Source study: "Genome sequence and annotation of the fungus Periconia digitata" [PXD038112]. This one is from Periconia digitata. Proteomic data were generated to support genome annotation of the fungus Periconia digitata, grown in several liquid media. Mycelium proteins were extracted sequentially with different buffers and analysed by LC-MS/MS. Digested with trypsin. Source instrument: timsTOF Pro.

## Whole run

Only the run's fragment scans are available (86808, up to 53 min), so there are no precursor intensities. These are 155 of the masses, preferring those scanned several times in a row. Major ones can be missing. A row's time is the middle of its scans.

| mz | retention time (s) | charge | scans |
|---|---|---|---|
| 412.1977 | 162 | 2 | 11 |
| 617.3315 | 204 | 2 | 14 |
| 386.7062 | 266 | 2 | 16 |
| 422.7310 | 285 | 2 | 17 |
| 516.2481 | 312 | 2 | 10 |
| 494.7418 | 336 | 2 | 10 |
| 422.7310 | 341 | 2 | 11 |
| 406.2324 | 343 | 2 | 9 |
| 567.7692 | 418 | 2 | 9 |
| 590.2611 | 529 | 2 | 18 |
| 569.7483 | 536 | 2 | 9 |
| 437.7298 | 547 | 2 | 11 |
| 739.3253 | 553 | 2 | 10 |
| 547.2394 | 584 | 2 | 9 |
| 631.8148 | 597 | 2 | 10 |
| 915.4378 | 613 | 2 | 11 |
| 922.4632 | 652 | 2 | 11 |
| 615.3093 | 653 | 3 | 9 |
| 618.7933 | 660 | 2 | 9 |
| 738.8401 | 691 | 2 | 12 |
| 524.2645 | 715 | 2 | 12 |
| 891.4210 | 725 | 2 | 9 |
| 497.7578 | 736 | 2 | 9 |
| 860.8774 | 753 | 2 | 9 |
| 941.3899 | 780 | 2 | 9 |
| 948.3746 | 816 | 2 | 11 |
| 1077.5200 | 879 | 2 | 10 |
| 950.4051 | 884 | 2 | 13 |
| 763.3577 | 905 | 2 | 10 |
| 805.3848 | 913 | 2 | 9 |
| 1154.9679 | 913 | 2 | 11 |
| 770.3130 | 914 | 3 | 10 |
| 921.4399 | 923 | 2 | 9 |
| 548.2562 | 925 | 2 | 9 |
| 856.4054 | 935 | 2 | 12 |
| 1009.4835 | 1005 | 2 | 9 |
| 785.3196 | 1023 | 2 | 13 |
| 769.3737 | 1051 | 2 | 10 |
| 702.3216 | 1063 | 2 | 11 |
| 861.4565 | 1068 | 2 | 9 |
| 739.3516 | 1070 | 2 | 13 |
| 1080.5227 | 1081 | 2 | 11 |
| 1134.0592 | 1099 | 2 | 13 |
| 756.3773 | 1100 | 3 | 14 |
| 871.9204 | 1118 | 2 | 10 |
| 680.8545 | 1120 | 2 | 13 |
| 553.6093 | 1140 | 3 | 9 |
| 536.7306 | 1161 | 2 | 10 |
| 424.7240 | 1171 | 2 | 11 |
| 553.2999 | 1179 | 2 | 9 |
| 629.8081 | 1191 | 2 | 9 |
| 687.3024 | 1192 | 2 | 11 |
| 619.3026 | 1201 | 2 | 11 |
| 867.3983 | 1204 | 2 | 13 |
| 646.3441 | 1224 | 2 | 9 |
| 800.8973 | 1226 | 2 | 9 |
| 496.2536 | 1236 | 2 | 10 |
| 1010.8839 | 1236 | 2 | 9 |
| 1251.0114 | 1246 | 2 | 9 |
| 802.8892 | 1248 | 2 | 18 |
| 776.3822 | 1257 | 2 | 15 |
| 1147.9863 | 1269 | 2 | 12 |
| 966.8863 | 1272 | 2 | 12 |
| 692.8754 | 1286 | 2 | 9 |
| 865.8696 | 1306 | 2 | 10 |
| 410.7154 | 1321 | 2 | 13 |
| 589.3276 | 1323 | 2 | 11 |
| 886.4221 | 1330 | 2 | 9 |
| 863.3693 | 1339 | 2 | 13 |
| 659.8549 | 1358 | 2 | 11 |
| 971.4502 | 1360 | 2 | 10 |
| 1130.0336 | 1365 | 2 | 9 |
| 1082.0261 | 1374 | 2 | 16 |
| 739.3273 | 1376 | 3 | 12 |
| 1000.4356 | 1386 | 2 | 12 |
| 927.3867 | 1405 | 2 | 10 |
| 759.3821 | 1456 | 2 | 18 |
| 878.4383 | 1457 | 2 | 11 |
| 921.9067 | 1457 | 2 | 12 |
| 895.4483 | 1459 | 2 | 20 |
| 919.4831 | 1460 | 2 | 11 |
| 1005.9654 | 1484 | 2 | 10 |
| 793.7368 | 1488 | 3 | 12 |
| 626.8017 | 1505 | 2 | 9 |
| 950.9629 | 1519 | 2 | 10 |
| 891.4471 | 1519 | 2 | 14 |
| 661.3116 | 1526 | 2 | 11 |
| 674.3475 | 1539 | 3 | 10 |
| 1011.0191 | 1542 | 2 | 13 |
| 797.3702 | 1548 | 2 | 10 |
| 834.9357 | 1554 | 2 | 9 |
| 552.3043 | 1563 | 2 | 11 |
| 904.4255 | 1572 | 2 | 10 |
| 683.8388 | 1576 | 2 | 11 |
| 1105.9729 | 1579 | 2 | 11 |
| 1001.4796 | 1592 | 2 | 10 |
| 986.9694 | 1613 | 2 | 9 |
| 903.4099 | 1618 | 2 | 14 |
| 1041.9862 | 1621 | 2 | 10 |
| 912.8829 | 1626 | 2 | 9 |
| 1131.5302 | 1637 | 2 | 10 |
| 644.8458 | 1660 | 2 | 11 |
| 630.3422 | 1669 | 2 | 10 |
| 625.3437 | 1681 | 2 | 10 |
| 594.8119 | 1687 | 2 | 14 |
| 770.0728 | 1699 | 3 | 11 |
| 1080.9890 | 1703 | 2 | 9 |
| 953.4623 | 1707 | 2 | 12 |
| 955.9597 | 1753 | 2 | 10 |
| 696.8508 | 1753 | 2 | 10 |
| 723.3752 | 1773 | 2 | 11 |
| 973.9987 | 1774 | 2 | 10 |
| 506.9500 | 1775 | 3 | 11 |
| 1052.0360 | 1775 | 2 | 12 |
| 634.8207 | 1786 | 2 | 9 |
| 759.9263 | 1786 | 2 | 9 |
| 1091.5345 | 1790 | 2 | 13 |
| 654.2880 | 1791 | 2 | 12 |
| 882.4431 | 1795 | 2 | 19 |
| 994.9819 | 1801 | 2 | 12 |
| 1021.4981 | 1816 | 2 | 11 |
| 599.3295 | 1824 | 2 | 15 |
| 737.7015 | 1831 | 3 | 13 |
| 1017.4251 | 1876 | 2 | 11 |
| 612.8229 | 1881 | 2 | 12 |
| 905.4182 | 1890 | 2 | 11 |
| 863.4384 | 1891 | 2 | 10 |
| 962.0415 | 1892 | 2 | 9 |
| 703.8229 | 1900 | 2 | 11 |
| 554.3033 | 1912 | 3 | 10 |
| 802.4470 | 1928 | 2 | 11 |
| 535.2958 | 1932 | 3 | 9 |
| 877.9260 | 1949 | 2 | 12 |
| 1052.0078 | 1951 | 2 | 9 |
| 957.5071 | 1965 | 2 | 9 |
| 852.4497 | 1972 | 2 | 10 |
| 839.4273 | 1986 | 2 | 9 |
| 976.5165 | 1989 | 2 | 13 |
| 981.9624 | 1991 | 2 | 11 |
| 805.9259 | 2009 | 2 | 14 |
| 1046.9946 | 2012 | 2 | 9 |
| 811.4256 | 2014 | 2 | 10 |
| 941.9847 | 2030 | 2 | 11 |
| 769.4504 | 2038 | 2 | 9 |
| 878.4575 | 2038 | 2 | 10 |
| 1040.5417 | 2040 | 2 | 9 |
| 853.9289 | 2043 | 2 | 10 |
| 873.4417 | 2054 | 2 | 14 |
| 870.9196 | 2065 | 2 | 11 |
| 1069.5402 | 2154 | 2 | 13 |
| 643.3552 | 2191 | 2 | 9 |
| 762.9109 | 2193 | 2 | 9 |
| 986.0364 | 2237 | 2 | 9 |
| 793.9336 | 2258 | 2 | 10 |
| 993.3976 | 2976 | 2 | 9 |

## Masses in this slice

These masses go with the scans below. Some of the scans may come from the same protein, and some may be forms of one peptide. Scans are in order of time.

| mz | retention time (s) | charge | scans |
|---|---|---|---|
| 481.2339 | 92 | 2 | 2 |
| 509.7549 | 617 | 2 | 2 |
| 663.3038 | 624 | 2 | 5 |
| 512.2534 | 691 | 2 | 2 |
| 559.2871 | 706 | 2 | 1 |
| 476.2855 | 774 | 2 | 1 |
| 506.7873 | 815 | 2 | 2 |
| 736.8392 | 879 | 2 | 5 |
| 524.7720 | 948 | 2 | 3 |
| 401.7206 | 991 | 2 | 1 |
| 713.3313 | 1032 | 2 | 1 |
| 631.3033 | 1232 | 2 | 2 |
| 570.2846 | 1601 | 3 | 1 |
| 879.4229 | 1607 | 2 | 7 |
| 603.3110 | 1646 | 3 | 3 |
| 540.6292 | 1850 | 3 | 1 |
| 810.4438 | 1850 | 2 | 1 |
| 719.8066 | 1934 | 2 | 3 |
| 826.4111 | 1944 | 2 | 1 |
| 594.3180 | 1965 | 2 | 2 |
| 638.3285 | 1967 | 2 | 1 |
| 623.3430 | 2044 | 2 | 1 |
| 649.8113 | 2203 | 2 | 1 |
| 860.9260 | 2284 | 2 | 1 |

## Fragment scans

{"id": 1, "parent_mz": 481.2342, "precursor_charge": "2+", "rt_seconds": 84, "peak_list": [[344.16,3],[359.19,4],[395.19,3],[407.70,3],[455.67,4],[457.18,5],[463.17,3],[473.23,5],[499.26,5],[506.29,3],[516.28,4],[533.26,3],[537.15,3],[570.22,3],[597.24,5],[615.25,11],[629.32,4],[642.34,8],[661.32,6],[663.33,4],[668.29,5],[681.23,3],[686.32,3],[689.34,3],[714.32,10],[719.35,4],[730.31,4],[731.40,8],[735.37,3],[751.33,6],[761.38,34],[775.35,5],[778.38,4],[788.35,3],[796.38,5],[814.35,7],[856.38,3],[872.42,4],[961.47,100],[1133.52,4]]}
Possible sequences: {"FGDHASVTK": "90%"}
Peaks accounted for:
407.70 y8++
457.18 b4
597.24 b6-H2O
615.25 b6
642.34 y6
686.32 a7
714.32 b7
961.47 precursor

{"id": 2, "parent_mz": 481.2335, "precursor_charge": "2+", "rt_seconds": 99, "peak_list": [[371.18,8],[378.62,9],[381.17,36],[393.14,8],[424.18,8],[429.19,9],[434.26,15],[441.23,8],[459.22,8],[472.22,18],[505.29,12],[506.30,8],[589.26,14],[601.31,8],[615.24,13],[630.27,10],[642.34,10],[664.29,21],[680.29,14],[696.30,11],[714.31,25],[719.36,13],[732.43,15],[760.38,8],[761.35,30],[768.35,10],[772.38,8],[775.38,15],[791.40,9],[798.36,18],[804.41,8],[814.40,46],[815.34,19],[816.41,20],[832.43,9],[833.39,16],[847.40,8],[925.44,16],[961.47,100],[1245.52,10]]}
Same precursor as scan 1 and at about the same time. Shared peaks include scan 1's b6, b7 and y6.
Possible sequences: {"FGDHASVTK": "99%"}
Peaks accounted for:
434.26 y4
472.22 precursor-H2O++
505.29 y5
615.24 b6
642.34 y6
696.30 b7-H2O
714.31 b7
814.40 y8

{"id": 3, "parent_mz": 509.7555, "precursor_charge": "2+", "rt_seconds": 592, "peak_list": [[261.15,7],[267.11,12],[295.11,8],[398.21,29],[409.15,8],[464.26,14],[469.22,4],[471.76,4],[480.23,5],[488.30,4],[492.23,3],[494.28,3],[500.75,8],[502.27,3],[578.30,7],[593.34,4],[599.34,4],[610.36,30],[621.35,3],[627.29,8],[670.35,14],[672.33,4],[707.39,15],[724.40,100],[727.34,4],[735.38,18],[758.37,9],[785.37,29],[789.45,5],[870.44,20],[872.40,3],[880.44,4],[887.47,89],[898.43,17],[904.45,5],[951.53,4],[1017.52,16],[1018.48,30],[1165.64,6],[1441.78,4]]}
Possible sequences: {"MYNVIHNK": "99%"}
Peaks accounted for:
261.15 y2
267.11 a2
295.11 b2
398.21 y3
409.15 b3
500.75 precursor-H2O++
593.34 y5-NH3
610.36 y5
707.39 y6-NH3
724.40 y6
870.44 y7-NH3
872.40 b7
887.47 y7

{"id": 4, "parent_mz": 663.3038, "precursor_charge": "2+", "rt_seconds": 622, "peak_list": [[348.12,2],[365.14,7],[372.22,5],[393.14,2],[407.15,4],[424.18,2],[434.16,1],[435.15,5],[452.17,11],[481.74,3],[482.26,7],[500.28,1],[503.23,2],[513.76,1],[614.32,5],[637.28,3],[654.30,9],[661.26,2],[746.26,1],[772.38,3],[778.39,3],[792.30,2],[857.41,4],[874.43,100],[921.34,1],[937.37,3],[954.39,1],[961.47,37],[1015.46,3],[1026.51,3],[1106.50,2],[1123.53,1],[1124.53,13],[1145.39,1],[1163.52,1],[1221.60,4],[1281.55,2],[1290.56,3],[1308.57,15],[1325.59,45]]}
Possible sequences: {"SNYSPYNQPQK": "99%"}
Peaks accounted for:
348.12 b3-NH3
365.14 b3
372.22 y3
424.18 a4
434.16 b4-H2O
435.15 b4-NH3
452.17 b4
500.28 y4
614.32 y5
654.30 precursor-H2O++
857.41 y7-NH3
874.43 y7
954.39 b8
961.47 y8
1124.53 y9
1325.59 precursor

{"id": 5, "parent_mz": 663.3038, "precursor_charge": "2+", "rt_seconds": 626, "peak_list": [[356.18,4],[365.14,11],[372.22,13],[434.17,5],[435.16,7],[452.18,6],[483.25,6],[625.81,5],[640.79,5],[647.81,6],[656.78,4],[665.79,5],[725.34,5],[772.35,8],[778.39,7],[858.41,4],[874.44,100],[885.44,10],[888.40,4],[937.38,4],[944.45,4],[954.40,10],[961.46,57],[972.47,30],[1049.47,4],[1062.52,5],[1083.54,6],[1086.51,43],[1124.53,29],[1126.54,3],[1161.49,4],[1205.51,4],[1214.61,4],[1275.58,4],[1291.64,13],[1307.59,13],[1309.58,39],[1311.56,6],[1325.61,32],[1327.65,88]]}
Same precursor as scan 4 and at about the same time. Shared peaks include that scan's b3, b4, b8, y3, y7, y8 and y9.
Possible sequences: {"SNYSPYNQPQK": "80%"}
Peaks accounted for:
365.14 b3
372.22 y3
434.17 b4-H2O
435.16 b4-NH3
452.18 b4
483.25 y4-NH3
874.44 y7
937.38 b8-NH3
944.45 y8-NH3
954.40 b8
961.46 y8
1124.53 y9
1161.49 b10-H2O
1325.61 precursor

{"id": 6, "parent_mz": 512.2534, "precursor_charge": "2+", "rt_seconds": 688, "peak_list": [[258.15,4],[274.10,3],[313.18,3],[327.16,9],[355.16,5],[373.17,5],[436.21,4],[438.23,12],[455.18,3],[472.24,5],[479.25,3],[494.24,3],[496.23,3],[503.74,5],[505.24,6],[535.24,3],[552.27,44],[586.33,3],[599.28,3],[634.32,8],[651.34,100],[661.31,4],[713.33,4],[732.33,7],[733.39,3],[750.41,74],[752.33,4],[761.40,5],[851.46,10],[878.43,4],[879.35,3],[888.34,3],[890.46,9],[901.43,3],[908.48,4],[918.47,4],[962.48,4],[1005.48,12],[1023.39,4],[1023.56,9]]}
Possible sequences: {"DGTVVNYQK": "99%"}
Peaks accounted for:
258.15 y2-NH3
274.10 b3
313.18 internal VVN
355.16 b4-H2O
373.17 b4
438.23 y3
472.24 b5
503.74 precursor-NH3++
505.24 internal VNYQ
535.24 y4-NH3
552.27 y4
634.32 y5-NH3
651.34 y5
733.39 y6-NH3
750.41 y6
851.46 y7
890.46 y8-H2O
908.48 y8

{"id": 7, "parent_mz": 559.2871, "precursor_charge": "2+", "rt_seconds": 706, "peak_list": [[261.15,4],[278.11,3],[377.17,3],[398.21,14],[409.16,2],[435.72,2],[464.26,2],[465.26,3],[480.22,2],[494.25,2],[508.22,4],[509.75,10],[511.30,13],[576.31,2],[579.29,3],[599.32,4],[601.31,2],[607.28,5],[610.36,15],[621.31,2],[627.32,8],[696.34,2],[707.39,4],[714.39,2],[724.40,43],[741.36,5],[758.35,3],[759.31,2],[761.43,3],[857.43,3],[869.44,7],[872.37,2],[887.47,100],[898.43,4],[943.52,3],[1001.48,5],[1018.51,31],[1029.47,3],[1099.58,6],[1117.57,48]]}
Against scan 3, this peptide measures about 99.06 Da heavier. Shared peaks include scan 3's y2, y3, y5, y6 and y7. Shifted by that mass: scan 3's b3 to 508.22 (b4 here).
Possible sequences: {"VMYNVIHNK": "99%"}
Peaks accounted for:
261.15 y2
278.11 internal YN
377.17 internal YNV
398.21 y3
435.72 y7-NH3++
464.26 internal NVIH
480.22 a4
508.22 b4
509.75 y8++
511.30 y4
579.29 a5
607.28 b5
610.36 y5
707.39 y6-NH3
724.40 y6
857.43 b7
887.47 y7
1001.48 y8-NH3
1018.51 y8
1117.57 precursor

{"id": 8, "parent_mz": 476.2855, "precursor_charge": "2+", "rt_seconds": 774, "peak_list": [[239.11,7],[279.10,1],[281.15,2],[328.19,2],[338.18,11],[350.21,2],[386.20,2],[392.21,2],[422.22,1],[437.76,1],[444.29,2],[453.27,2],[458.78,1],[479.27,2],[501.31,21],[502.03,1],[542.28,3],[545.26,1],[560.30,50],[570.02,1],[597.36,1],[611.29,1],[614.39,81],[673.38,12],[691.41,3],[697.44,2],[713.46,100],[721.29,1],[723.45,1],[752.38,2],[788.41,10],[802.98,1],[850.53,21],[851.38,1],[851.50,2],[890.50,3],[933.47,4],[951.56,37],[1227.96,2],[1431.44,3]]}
Possible sequences: {"THVIGVGIR": "99%"}
Peaks accounted for:
239.11 b2
328.19 y3-NH3
338.18 b3
350.21 internal HVI
444.29 y4
501.31 y5
597.36 y6-NH3
614.39 y6
713.46 y7
850.53 y8
951.56 precursor

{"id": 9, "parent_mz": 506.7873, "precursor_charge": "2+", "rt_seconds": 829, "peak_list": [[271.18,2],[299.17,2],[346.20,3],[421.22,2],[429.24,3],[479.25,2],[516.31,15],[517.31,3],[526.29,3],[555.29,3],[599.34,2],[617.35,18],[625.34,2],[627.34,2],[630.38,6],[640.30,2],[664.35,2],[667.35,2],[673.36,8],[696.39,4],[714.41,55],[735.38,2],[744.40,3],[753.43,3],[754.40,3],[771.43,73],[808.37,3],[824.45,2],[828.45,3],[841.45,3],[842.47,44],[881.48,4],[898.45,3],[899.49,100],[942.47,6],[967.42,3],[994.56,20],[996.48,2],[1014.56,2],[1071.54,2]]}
Possible sequences: {"IGAGPTGLGAAK": "99%"}
Peaks accounted for:
346.20 y4
516.31 y6
599.34 y7-H2O
617.35 y7
714.41 y8
754.40 y9-NH3
771.43 y9
824.45 y10-H2O
842.47 y10
881.48 y11-H2O
899.49 y11

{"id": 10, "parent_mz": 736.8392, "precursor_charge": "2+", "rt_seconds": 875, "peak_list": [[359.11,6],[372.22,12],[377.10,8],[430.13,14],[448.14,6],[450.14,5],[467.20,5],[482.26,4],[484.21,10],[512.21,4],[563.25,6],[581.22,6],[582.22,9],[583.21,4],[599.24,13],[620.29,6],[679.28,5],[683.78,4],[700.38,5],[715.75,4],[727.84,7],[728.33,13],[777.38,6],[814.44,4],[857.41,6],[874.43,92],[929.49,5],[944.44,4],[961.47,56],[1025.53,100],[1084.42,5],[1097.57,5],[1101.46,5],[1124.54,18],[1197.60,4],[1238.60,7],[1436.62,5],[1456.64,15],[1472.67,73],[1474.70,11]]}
Relative to scan 4, this peptide measures about 147.07 Da heavier. Recurring here: scan 4's y3, y7, y8 and y9. Shifted by that mass: that scan's b3 to 512.21 (b4 here), b4 to 599.24 (b5 here), b8 to 1101.46 (b9 here).
Possible sequences: {"FSNYSPYNQPQK": "99%"}
Peaks accounted for:
372.22 y3
482.26 y4-H2O
484.21 a4
512.21 b4
581.22 b5-H2O
582.22 b5-NH3
599.24 b5
679.28 b6-NH3
727.84 precursor-H2O++
728.33 precursor-NH3++
777.38 y6
857.41 y7-NH3
874.43 y7
944.44 y8-NH3
961.47 y8
1084.42 b9-NH3
1101.46 b9
1124.54 y9
1238.60 y10
1472.67 precursor

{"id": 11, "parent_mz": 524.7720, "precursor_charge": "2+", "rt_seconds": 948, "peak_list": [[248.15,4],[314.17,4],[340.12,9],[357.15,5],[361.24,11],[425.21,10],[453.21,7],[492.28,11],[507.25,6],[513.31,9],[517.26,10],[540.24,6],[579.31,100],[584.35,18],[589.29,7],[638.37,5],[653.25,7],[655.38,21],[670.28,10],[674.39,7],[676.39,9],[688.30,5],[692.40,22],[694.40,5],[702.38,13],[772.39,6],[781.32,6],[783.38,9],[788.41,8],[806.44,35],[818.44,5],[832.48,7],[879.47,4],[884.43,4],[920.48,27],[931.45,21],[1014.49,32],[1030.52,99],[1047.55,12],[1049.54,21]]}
Possible sequences: {"QNNISMLTK": "99%"}
Peaks accounted for:
340.12 b3-NH3
357.15 b3
361.24 y3
453.21 b4-NH3
492.28 y4
540.24 b5-NH3
579.31 y5
670.28 b6-H2O
674.39 y6-H2O
688.30 b6
692.40 y6
783.38 b7-H2O
806.44 y7
884.43 b8-H2O
920.48 y8

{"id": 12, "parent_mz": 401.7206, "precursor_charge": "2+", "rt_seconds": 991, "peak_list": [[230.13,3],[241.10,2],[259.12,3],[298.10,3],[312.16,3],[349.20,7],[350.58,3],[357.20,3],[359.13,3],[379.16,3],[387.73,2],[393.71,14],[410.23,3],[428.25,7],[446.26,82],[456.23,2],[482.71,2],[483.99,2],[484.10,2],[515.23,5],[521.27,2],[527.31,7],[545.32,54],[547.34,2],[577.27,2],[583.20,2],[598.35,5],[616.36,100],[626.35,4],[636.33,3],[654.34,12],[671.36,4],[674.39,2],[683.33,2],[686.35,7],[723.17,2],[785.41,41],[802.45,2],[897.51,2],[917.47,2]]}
Possible sequences: {"WAVPTTK": "99%"}
Peaks accounted for:
349.20 y3
428.25 y4-H2O
446.26 y4
527.31 y5-H2O
545.32 y5
598.35 y6-H2O
616.36 y6

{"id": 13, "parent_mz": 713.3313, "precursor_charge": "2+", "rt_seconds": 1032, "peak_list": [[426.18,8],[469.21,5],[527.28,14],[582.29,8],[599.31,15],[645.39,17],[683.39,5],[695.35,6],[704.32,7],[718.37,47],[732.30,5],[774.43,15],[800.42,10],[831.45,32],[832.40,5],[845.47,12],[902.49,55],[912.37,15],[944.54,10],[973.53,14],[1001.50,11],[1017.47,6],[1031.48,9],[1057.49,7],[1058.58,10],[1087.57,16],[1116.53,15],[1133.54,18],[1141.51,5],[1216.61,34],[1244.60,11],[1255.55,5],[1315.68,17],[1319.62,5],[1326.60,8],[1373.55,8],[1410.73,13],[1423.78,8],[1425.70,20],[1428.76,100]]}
Possible sequences: {"VANTKPQDFDQY": "90%"}
Peaks accounted for:
704.32 precursor-H2O++
912.37 y7
1001.50 b9
1116.53 b10
1141.51 y9
1244.60 b11
1255.55 y10
1326.60 y11

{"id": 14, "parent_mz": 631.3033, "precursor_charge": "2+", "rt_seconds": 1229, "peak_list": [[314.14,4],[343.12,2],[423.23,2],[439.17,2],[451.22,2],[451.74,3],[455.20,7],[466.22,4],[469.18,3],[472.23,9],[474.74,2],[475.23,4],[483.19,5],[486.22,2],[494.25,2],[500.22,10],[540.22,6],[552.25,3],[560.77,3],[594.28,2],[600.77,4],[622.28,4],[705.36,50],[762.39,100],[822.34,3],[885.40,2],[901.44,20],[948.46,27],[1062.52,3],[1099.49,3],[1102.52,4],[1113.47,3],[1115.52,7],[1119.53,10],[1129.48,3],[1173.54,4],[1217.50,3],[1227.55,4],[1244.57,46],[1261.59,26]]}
Possible sequences: {"AAGNWGPNATFR": "99%"}
Peaks accounted for:
314.14 b4
423.23 y3
466.22 y8-NH3++
472.23 a5
474.74 y8++
483.19 b5-NH3
500.22 b5
540.22 b6-NH3
705.36 y6
762.39 y7
822.34 b9-NH3
948.46 y8
1062.52 y9
1102.52 y10-NH3
1119.53 y10
1173.54 y11-NH3
1261.59 precursor

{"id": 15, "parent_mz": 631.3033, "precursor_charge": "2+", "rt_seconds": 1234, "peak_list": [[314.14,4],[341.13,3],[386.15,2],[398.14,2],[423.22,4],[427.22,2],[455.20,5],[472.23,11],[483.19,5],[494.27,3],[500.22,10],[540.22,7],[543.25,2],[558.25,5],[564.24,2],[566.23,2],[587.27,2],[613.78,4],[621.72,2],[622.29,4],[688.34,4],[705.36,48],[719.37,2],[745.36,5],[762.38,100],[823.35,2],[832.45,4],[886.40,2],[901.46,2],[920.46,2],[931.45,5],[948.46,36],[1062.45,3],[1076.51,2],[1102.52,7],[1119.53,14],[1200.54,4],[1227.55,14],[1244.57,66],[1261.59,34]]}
The same precursor as scan 14 and at about the same time. The peaks in common include that scan's b4, b5, y6, y7, y8 and y10.
Possible sequences: {"AAGNWGPNATFR": "90%"}
Peaks accounted for:
314.14 b4
455.20 internal NWGP
472.23 a5
483.19 b5-NH3
494.27 y4
500.22 b5
540.22 b6-NH3
587.27 y11-NH3++
622.29 precursor-H2O++
688.34 y6-NH3
705.36 y6
745.36 y7-NH3
762.38 y7
931.45 y8-NH3
948.46 y8
1119.53 y10

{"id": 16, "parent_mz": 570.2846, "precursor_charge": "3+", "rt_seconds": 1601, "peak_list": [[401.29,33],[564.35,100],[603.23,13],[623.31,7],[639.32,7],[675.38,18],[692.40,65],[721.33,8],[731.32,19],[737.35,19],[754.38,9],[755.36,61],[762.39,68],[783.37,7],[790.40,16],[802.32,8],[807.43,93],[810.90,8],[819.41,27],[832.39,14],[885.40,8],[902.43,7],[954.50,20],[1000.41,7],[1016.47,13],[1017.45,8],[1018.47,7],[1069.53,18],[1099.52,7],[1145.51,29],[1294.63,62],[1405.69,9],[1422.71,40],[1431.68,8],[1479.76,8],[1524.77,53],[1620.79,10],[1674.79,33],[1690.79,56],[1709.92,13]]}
Possible sequences: {"ANTKPQDFDQYILR": "99%"}
Peaks accounted for:
401.29 y3
564.35 y4
623.31 b6-NH3
675.38 y5-NH3
692.40 y5
737.35 b7-H2O
755.36 b7
762.39 y12++
790.40 y6-NH3
807.43 y6
810.90 y13-NH3++
819.41 y13++
885.40 b8-NH3
902.43 b8
954.50 y7
1000.41 b9-NH3
1017.45 b9
1069.53 y8
1145.51 b10
1294.63 y10
1405.69 y11-NH3
1422.71 y11
1620.79 y13-NH3

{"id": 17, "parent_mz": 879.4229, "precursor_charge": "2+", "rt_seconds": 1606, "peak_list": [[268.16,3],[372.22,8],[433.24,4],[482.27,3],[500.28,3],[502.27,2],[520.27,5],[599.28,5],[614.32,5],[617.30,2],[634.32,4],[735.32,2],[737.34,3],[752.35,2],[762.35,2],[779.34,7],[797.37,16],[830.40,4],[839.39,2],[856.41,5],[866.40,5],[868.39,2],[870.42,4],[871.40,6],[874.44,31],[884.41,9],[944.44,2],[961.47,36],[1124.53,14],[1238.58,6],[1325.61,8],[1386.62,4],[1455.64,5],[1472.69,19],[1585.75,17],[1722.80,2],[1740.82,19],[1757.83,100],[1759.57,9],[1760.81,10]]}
Compared with scan 10, this peptide measures about 285.17 Da heavier. Recurring here: scan 10's y3, y7, y8, y9 and y10. Moved by the same mass: scan 10's b4 to 797.37 (b7 here), b5 to 884.41 (b8 here), b9 to 1386.62 (b12 here).
Possible sequences: {"ATIFSNYSPYNQPQK": "99%"}
Peaks accounted for:
268.16 b3-H2O
372.22 y3
433.24 b4
482.27 y4-H2O
500.28 y4
502.27 b5-H2O
520.27 b5
614.32 y5
617.30 b6-NH3
634.32 b6
797.37 b7
856.41 a8
866.40 b8-H2O
870.42 precursor-H2O++
874.44 y7
884.41 b8
944.44 y8-NH3
961.47 y8
1124.53 y9
1238.58 y10
1325.61 y11
1386.62 b12
1455.64 y12-NH3
1472.69 y12
1585.75 y13
1757.83 precursor

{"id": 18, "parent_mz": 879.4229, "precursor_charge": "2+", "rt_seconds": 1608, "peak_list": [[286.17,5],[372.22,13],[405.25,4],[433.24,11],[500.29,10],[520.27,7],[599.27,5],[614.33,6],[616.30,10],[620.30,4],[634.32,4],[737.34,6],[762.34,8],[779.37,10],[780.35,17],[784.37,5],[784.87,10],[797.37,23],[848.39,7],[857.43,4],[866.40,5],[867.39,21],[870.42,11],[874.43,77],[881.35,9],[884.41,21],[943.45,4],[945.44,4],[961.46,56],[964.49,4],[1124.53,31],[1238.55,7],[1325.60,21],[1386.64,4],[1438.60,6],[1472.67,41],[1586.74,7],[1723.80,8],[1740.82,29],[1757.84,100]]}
The same precursor as scan 17 and at about the same time. The peaks in common include that scan's y3, y4, y5, y7, y8, y9, y11 and y12.
Possible sequences: {"ATIFSNYSPYNQPQK": "99%"}
Peaks accounted for:
286.17 b3
372.22 y3
405.25 a4
433.24 b4
500.29 y4
520.27 b5
614.33 y5
616.30 b6-H2O
634.32 b6
779.37 b7-H2O
780.35 b7-NH3
784.37 y13-H2O++
784.87 y13-NH3++
797.37 b7
866.40 b8-H2O
867.39 b8-NH3
870.42 precursor-H2O++
874.43 y7
884.41 b8
943.45 y8-H2O
961.46 y8
1124.53 y9
1238.55 y10
1325.60 y11
1386.64 b12
1472.67 y12
1757.84 precursor

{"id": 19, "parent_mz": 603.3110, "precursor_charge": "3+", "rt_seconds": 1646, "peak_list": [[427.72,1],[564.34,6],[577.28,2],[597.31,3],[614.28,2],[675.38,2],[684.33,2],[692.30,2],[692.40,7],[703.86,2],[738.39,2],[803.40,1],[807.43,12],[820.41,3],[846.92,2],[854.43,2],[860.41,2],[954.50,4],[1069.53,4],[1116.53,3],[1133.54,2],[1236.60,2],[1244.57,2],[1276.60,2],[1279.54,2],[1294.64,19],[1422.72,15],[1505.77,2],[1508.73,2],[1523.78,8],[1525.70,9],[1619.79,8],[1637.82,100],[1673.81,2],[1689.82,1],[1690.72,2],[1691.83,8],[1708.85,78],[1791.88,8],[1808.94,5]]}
Against scan 16, this peptide measures about 99.08 Da heavier. Recurring here: that scan's y4, y5, y6, y7, y8, y10 and y11. Moved by the same mass: scan 16's b7 to 854.43 (b8 here), b9 to 1116.53 (b10 here), b10 to 1244.57 (b11 here).
Possible sequences: {"VANTKPQDFDQYILR": "99%"}
Peaks accounted for:
427.72 b8++
564.34 y4
597.31 precursor-H2O+++
614.28 b11-NH3++
675.38 y5-NH3
692.40 y5
807.43 y6
854.43 b8
954.50 y7
1069.53 y8
1116.53 b10
1244.57 b11
1276.60 y10-H2O
1294.64 y10
1422.72 y11
1505.77 y12-H2O
1523.78 y12
1619.79 y13-H2O
1637.82 y13
1691.83 y14-NH3
1708.85 y14

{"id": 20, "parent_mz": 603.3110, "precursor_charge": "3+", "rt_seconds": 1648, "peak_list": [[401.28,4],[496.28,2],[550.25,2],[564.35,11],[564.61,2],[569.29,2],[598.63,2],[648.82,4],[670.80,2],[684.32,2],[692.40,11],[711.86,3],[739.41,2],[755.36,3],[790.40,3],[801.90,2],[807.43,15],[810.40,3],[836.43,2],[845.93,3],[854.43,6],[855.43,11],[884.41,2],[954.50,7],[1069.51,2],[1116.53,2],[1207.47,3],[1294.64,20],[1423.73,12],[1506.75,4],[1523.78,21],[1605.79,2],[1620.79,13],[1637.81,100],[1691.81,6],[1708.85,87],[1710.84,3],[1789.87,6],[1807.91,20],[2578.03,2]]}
The same precursor as scan 19 and at about the same time. Recurring here: that scan's y5, y6, y7, y8, y10, y12, y13 and y14.
Possible sequences: {"VANTKPQDFDQYILR": "99%"}
Peaks accounted for:
401.28 y3
496.28 b5-H2O
550.25 b10-NH3++
564.35 y4
692.40 y5
711.86 y11++
739.41 b7
790.40 y6-NH3
807.43 y6
810.40 y13-H2O++
836.43 b8-H2O
845.93 y14-H2O++
854.43 b8
954.50 y7
1069.51 y8
1116.53 b10
1294.64 y10
1506.75 y12-NH3
1523.78 y12
1620.79 y13-NH3
1637.81 y13
1691.81 y14-NH3
1708.85 y14
1807.91 precursor

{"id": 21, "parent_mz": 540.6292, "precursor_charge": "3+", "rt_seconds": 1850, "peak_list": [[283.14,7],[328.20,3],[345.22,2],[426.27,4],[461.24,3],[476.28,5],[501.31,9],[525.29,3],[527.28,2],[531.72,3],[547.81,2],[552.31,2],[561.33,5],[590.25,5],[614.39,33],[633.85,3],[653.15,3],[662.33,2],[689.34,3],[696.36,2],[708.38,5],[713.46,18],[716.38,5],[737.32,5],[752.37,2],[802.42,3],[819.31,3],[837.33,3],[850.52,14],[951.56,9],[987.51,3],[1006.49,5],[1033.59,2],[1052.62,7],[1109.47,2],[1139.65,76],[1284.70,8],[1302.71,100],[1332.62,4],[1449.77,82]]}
Against scan 8, this peptide measures about 668.31 Da heavier. Shared peaks include scan 8's y5, y6, y7 and y8. Shifted by that mass: scan 8's b3 to 1006.49 (b9 here).
Possible sequences: {"GLFYSTTHVIGVGIR": "99%"}
Peaks accounted for:
328.20 y3-NH3
345.22 y3
476.28 y9++
501.31 y5
561.33 y11-H2O++
614.39 y6
713.46 y7
716.38 y13-H2O++
850.52 y8
951.56 y9
1006.49 b9
1052.62 y10
1139.65 y11
1284.70 y12-H2O
1302.71 y12
1449.77 y13

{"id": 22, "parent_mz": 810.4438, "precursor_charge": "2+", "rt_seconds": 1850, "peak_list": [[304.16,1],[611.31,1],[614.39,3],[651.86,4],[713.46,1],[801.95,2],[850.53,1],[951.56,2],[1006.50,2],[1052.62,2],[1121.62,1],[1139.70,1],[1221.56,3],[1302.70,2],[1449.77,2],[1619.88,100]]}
Same neutral mass as scan 21, at another charge and at about the same time. Shared peaks include scan 21's y6, y7, y9, y12 and y13.
Possible sequences: {"GLFYSTTHVIGVGIR": "99%"}
Peaks accounted for:
614.39 y6
651.86 y12++
713.46 y7
951.56 y9
1121.62 y11-H2O
1302.70 y12
1449.77 y13
1619.88 precursor

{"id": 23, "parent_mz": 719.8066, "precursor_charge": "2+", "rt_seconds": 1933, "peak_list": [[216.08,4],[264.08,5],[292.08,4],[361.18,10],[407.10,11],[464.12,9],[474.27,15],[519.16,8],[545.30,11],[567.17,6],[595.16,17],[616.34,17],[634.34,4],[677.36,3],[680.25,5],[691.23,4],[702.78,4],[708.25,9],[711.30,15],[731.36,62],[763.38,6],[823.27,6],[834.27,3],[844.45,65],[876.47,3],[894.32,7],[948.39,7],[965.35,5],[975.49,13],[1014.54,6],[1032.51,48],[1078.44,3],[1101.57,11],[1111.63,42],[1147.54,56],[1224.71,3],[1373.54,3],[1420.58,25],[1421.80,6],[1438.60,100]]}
Possible sequences: {"C(+57.02)MDGMIDAALEGR": "99%"}
Peaks accounted for:
264.08 a2
292.08 b2
361.18 y3
407.10 b3
464.12 b4
474.27 y4
545.30 y5
567.17 a5
595.16 b5
616.34 y6
680.25 a6
708.25 b6
711.30 precursor-NH3++
731.36 y7
823.27 b7
844.45 y8
894.32 b8
965.35 b9
975.49 y9
1032.51 y10
1078.44 b10
1147.54 y11
1438.60 precursor

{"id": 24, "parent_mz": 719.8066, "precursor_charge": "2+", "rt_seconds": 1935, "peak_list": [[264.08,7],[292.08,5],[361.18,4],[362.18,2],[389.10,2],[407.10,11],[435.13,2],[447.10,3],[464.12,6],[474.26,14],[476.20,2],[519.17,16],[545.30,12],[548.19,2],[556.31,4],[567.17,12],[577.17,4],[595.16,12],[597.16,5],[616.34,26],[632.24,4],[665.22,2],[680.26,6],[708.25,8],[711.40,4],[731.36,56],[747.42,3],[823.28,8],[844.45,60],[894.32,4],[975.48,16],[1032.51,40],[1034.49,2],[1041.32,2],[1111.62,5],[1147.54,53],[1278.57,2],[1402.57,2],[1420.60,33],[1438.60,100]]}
Same precursor as scan 23 and at about the same time. Shared peaks include scan 23's y4, y5, y6, y7, y8, y9, y10 and y11.
Possible sequences: {"C(+57.02)MDGMIDAALEGR": "99%"}
Peaks accounted for:
264.08 a2
292.08 b2
361.18 y3
389.10 b3-H2O
407.10 b3
435.13 internal MDGM
464.12 b4
474.26 y4
545.30 y5
567.17 a5
595.16 b5
616.34 y6
680.26 a6
708.25 b6
731.36 y7
823.28 b7
844.45 y8
894.32 b8
975.48 y9
1032.51 y10
1147.54 y11
1278.57 y12
1438.60 precursor

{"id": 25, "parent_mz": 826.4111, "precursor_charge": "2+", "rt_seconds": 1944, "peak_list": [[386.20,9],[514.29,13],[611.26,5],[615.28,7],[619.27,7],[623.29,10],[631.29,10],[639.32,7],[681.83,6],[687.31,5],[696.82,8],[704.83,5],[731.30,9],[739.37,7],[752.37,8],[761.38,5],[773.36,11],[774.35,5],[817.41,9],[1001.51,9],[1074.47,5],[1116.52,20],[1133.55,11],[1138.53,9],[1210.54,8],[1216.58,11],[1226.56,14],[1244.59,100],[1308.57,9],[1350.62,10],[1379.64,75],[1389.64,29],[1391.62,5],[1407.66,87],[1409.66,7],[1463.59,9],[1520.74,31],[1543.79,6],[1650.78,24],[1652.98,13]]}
Against scan 19, this peptide measures about 156.10 Da lighter. Recurring here: scan 19's b10 and b11. Moved by the same mass: that scan's y10 to 1138.53 (y9 here).
Possible sequences: {"VANTKPQDFDQYIL": "99%"}
Peaks accounted for:
386.20 b4
731.30 internal PQDFDQ
752.37 b13-NH3++
817.41 precursor-H2O++
1001.51 b9
1116.52 b10
1138.53 y9
1226.56 b11-H2O
1244.59 b11
1389.64 b12-H2O
1407.66 b12
1520.74 b13

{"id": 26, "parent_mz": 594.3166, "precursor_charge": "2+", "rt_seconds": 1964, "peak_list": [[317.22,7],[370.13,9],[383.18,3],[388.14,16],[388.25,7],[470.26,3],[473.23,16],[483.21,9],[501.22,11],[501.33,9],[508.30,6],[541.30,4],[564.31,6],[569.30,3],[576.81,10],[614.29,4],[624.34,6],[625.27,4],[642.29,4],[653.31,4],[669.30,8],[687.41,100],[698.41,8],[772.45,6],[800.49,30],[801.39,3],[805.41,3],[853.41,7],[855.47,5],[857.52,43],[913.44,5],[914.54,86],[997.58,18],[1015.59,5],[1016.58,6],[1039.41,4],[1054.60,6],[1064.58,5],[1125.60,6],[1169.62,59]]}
Possible sequences: {"DGTGGIWIAVAK": "99%"}
Peaks accounted for:
317.22 y3
370.13 b5-H2O
388.14 b5
388.25 y4
473.23 a6
501.22 b6
501.33 y5
508.30 y10++
669.30 b7-H2O
687.41 y6
800.49 y7
853.41 b9-H2O
857.52 y8
914.54 y9
997.58 y10-H2O
1015.59 y10
1054.60 y11-H2O

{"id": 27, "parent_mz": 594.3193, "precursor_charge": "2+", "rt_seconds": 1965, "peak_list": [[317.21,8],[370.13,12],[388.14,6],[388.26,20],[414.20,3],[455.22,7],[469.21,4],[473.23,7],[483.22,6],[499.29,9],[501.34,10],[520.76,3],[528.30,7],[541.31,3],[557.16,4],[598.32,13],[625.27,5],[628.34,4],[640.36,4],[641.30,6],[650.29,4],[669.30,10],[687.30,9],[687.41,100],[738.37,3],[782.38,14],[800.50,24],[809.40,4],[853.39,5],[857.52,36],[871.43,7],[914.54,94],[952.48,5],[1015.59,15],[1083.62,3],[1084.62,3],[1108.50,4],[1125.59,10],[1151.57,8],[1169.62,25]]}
Same precursor as scan 26 and at about the same time. Shared peaks include that scan's y3, y4, y5, y6, y7, y8, y9 and y10.
Possible sequences: {"DGTGGIWIAVAK": "99%"}
Peaks accounted for:
317.21 y3
370.13 b5-H2O
388.14 b5
388.26 y4
483.22 b6-H2O
499.29 y10-H2O++
501.34 y5
528.30 y11-NH3++
669.30 b7-H2O
687.30 b7
687.41 y6
782.38 b8-H2O
800.50 y7
857.52 y8
871.43 b9
914.54 y9
952.48 b10-H2O
1015.59 y10

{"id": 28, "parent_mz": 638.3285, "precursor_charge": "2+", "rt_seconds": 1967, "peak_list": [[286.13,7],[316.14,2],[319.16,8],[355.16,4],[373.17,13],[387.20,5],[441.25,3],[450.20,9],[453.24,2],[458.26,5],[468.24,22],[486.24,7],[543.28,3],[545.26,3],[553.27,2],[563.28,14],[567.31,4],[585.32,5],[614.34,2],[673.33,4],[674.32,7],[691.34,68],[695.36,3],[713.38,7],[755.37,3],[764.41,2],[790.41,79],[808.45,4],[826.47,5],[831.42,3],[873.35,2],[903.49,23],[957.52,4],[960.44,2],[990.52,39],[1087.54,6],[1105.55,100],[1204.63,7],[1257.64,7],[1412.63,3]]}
Possible sequences: {"AVDSLVQLMGDK": "99%"}
Peaks accounted for:
286.13 b3
319.16 y3
355.16 b4-H2O
373.17 b4
387.20 y7-NH3++
450.20 y4
458.26 a5
468.24 b5-H2O
486.24 b5
545.26 y5-H2O
553.27 y10++
563.28 y5
567.31 b6-H2O
585.32 b6
673.33 y6-H2O
674.32 y6-NH3
691.34 y6
695.36 b7-H2O
713.38 b7
790.41 y7
808.45 b8-H2O
826.47 b8
903.49 y8
957.52 b9
990.52 y9
1087.54 y10-H2O
1105.55 y10
1204.63 y11

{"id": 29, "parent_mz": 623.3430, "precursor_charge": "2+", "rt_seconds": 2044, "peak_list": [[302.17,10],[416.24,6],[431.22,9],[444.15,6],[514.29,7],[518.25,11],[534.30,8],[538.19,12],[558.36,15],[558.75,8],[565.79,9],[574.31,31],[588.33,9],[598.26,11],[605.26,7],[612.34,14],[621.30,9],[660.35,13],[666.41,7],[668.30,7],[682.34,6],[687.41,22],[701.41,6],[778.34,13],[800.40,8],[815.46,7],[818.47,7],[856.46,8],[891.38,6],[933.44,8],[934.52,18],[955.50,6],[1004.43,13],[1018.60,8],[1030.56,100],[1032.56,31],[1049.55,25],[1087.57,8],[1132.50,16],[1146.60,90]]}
Possible sequences: {"VPSFQELLQGK": "98%"}
Peaks accounted for:
431.22 b4
558.36 y5
687.41 y6
815.46 y7
1032.56 y9-NH3
1049.55 y9
1146.60 y10

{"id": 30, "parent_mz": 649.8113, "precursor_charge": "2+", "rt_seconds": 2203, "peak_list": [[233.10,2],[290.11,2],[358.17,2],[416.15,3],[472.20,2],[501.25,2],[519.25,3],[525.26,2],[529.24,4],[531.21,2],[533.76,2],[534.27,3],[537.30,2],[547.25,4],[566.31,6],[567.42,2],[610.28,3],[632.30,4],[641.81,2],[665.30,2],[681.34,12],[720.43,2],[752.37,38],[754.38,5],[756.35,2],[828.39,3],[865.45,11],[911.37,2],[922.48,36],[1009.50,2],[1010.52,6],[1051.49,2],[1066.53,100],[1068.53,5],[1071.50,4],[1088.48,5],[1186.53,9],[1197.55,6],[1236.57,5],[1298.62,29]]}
Possible sequences: {"TMGSGIADLFMR": "99%"}
Peaks accounted for:
233.10 b2
290.11 b3
519.25 a6
529.24 b6-H2O
533.76 y10++
547.25 b6
566.31 y4
681.34 y5
752.37 y6
828.39 b9-H2O
865.45 y7
922.48 y8
1009.50 y9
1066.53 y10
1298.62 precursor

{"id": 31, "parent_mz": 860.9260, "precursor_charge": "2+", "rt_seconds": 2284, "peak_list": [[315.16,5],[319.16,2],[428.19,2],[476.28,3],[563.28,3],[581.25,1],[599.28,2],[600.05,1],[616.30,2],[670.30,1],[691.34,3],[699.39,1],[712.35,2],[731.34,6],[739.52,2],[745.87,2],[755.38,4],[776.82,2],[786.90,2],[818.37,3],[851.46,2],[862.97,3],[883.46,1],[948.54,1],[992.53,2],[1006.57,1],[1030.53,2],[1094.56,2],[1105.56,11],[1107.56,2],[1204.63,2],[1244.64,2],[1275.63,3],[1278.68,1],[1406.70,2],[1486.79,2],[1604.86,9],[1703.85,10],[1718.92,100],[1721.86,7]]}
Relative to scan 28, the neutral mass is about 445.20 Da heavier. The peaks in common include scan 28's y3, y5, y6, y10 and y11. Moved by the same mass: scan 28's b3 to 731.34 (b7 here), b4 to 818.37 (b8 here), b6 to 1030.53 (b10 here).
Possible sequences: {"VNTMAVDSLVQLMGDK": "99%"}
Peaks accounted for:
315.16 b3
319.16 y3
428.19 b4-H2O
563.28 y5
599.28 b6-NH3
691.34 y6
731.34 b7
745.87 y14-NH3++
818.37 b8
1030.53 b10
1105.56 y10
1204.63 y11
1406.70 y13

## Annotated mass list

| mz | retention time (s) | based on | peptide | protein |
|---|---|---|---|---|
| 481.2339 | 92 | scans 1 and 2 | FGDHASVTK | UDP-galactopyranose mutase (A0A9W4XN45) |
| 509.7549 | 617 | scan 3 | MYNVIHNK | UDP-galactopyranose mutase (A0A9W4XN45) |
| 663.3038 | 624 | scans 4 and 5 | SNYSPYNQPQK | UDP-galactopyranose mutase (A0A9W4XN45) |
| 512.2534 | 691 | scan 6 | DGTVVNYQK | UDP-galactopyranose mutase (A0A9W4XN45) |
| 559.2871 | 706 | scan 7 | VMYNVIHNK | UDP-galactopyranose mutase (A0A9W4XN45) |
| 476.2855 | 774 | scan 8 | THVIGVGIR | UDP-galactopyranose mutase (A0A9W4XN45) |
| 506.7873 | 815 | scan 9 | IGAGPTGLGAAK | UDP-galactopyranose mutase (A0A9W4XN45) |
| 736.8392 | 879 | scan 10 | FSNYSPYNQPQK | UDP-galactopyranose mutase (A0A9W4XN45) |
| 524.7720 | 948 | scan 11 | QNNISMLTK | UDP-galactopyranose mutase (A0A9W4XN45) |
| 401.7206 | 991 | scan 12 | WAVPTTK | UDP-galactopyranose mutase (A0A9W4XN45) |
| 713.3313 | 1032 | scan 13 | VANTKPQDFDQY | UDP-galactopyranose mutase (A0A9W4XN45) |
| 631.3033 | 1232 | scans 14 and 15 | AAGNWGPNATFR | UDP-galactopyranose mutase (A0A9W4XN45) |
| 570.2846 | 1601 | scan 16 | ANTKPQDFDQYILR | UDP-galactopyranose mutase (A0A9W4XN45) |
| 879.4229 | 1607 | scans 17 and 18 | ATIFSNYSPYNQPQK | UDP-galactopyranose mutase (A0A9W4XN45) |
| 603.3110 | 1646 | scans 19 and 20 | VANTKPQDFDQYILR | UDP-galactopyranose mutase (A0A9W4XN45) |
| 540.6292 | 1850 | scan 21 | GLFYSTTHVIGVGIR | UDP-galactopyranose mutase (A0A9W4XN45) |
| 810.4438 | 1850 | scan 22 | GLFYSTTHVIGVGIR | UDP-galactopyranose mutase (A0A9W4XN45) |
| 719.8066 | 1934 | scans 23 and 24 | C(+57.02)MDGMIDAALEGR | UDP-galactopyranose mutase (A0A9W4XN45) |
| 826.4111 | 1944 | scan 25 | VANTKPQDFDQYIL | UDP-galactopyranose mutase (A0A9W4XN45) |
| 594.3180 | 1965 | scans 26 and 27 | DGTGGIWIAVAK | UDP-galactopyranose mutase (A0A9W4XN45) |
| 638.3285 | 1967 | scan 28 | AVDSLVQLMGDK | UDP-galactopyranose mutase (A0A9W4XN45) |
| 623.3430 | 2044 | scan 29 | VPSFQELLQGK | UDP-galactopyranose mutase (A0A9W4XN45) |
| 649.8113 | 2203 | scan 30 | TMGSGIADLFMR | UDP-galactopyranose mutase (A0A9W4XN45) |
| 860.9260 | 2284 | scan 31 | VNTMAVDSLVQLMGDK | UDP-galactopyranose mutase (A0A9W4XN45) |

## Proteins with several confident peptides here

- Scans 1, 2, 3, 4, 6, 7, 8, 9, 10, 11, 12, 13, 14, 15, 16, 17, 18, 19, 20, 21, 22, 23, 24, 25, 26, 27, 28, 29, 30 and 31: 23 peptides of UDP-galactopyranose mutase (PDIGIT_LOCUS7641, A0A9W4XN45). These scans cover residues 12-22, 37-48, 131-139, 145-184, 191-197, 215-235, 240-251, 260-268, 280-288, 290-305, 313-327 and 352-366 of its 535 residues. Scan 5 may belong here too.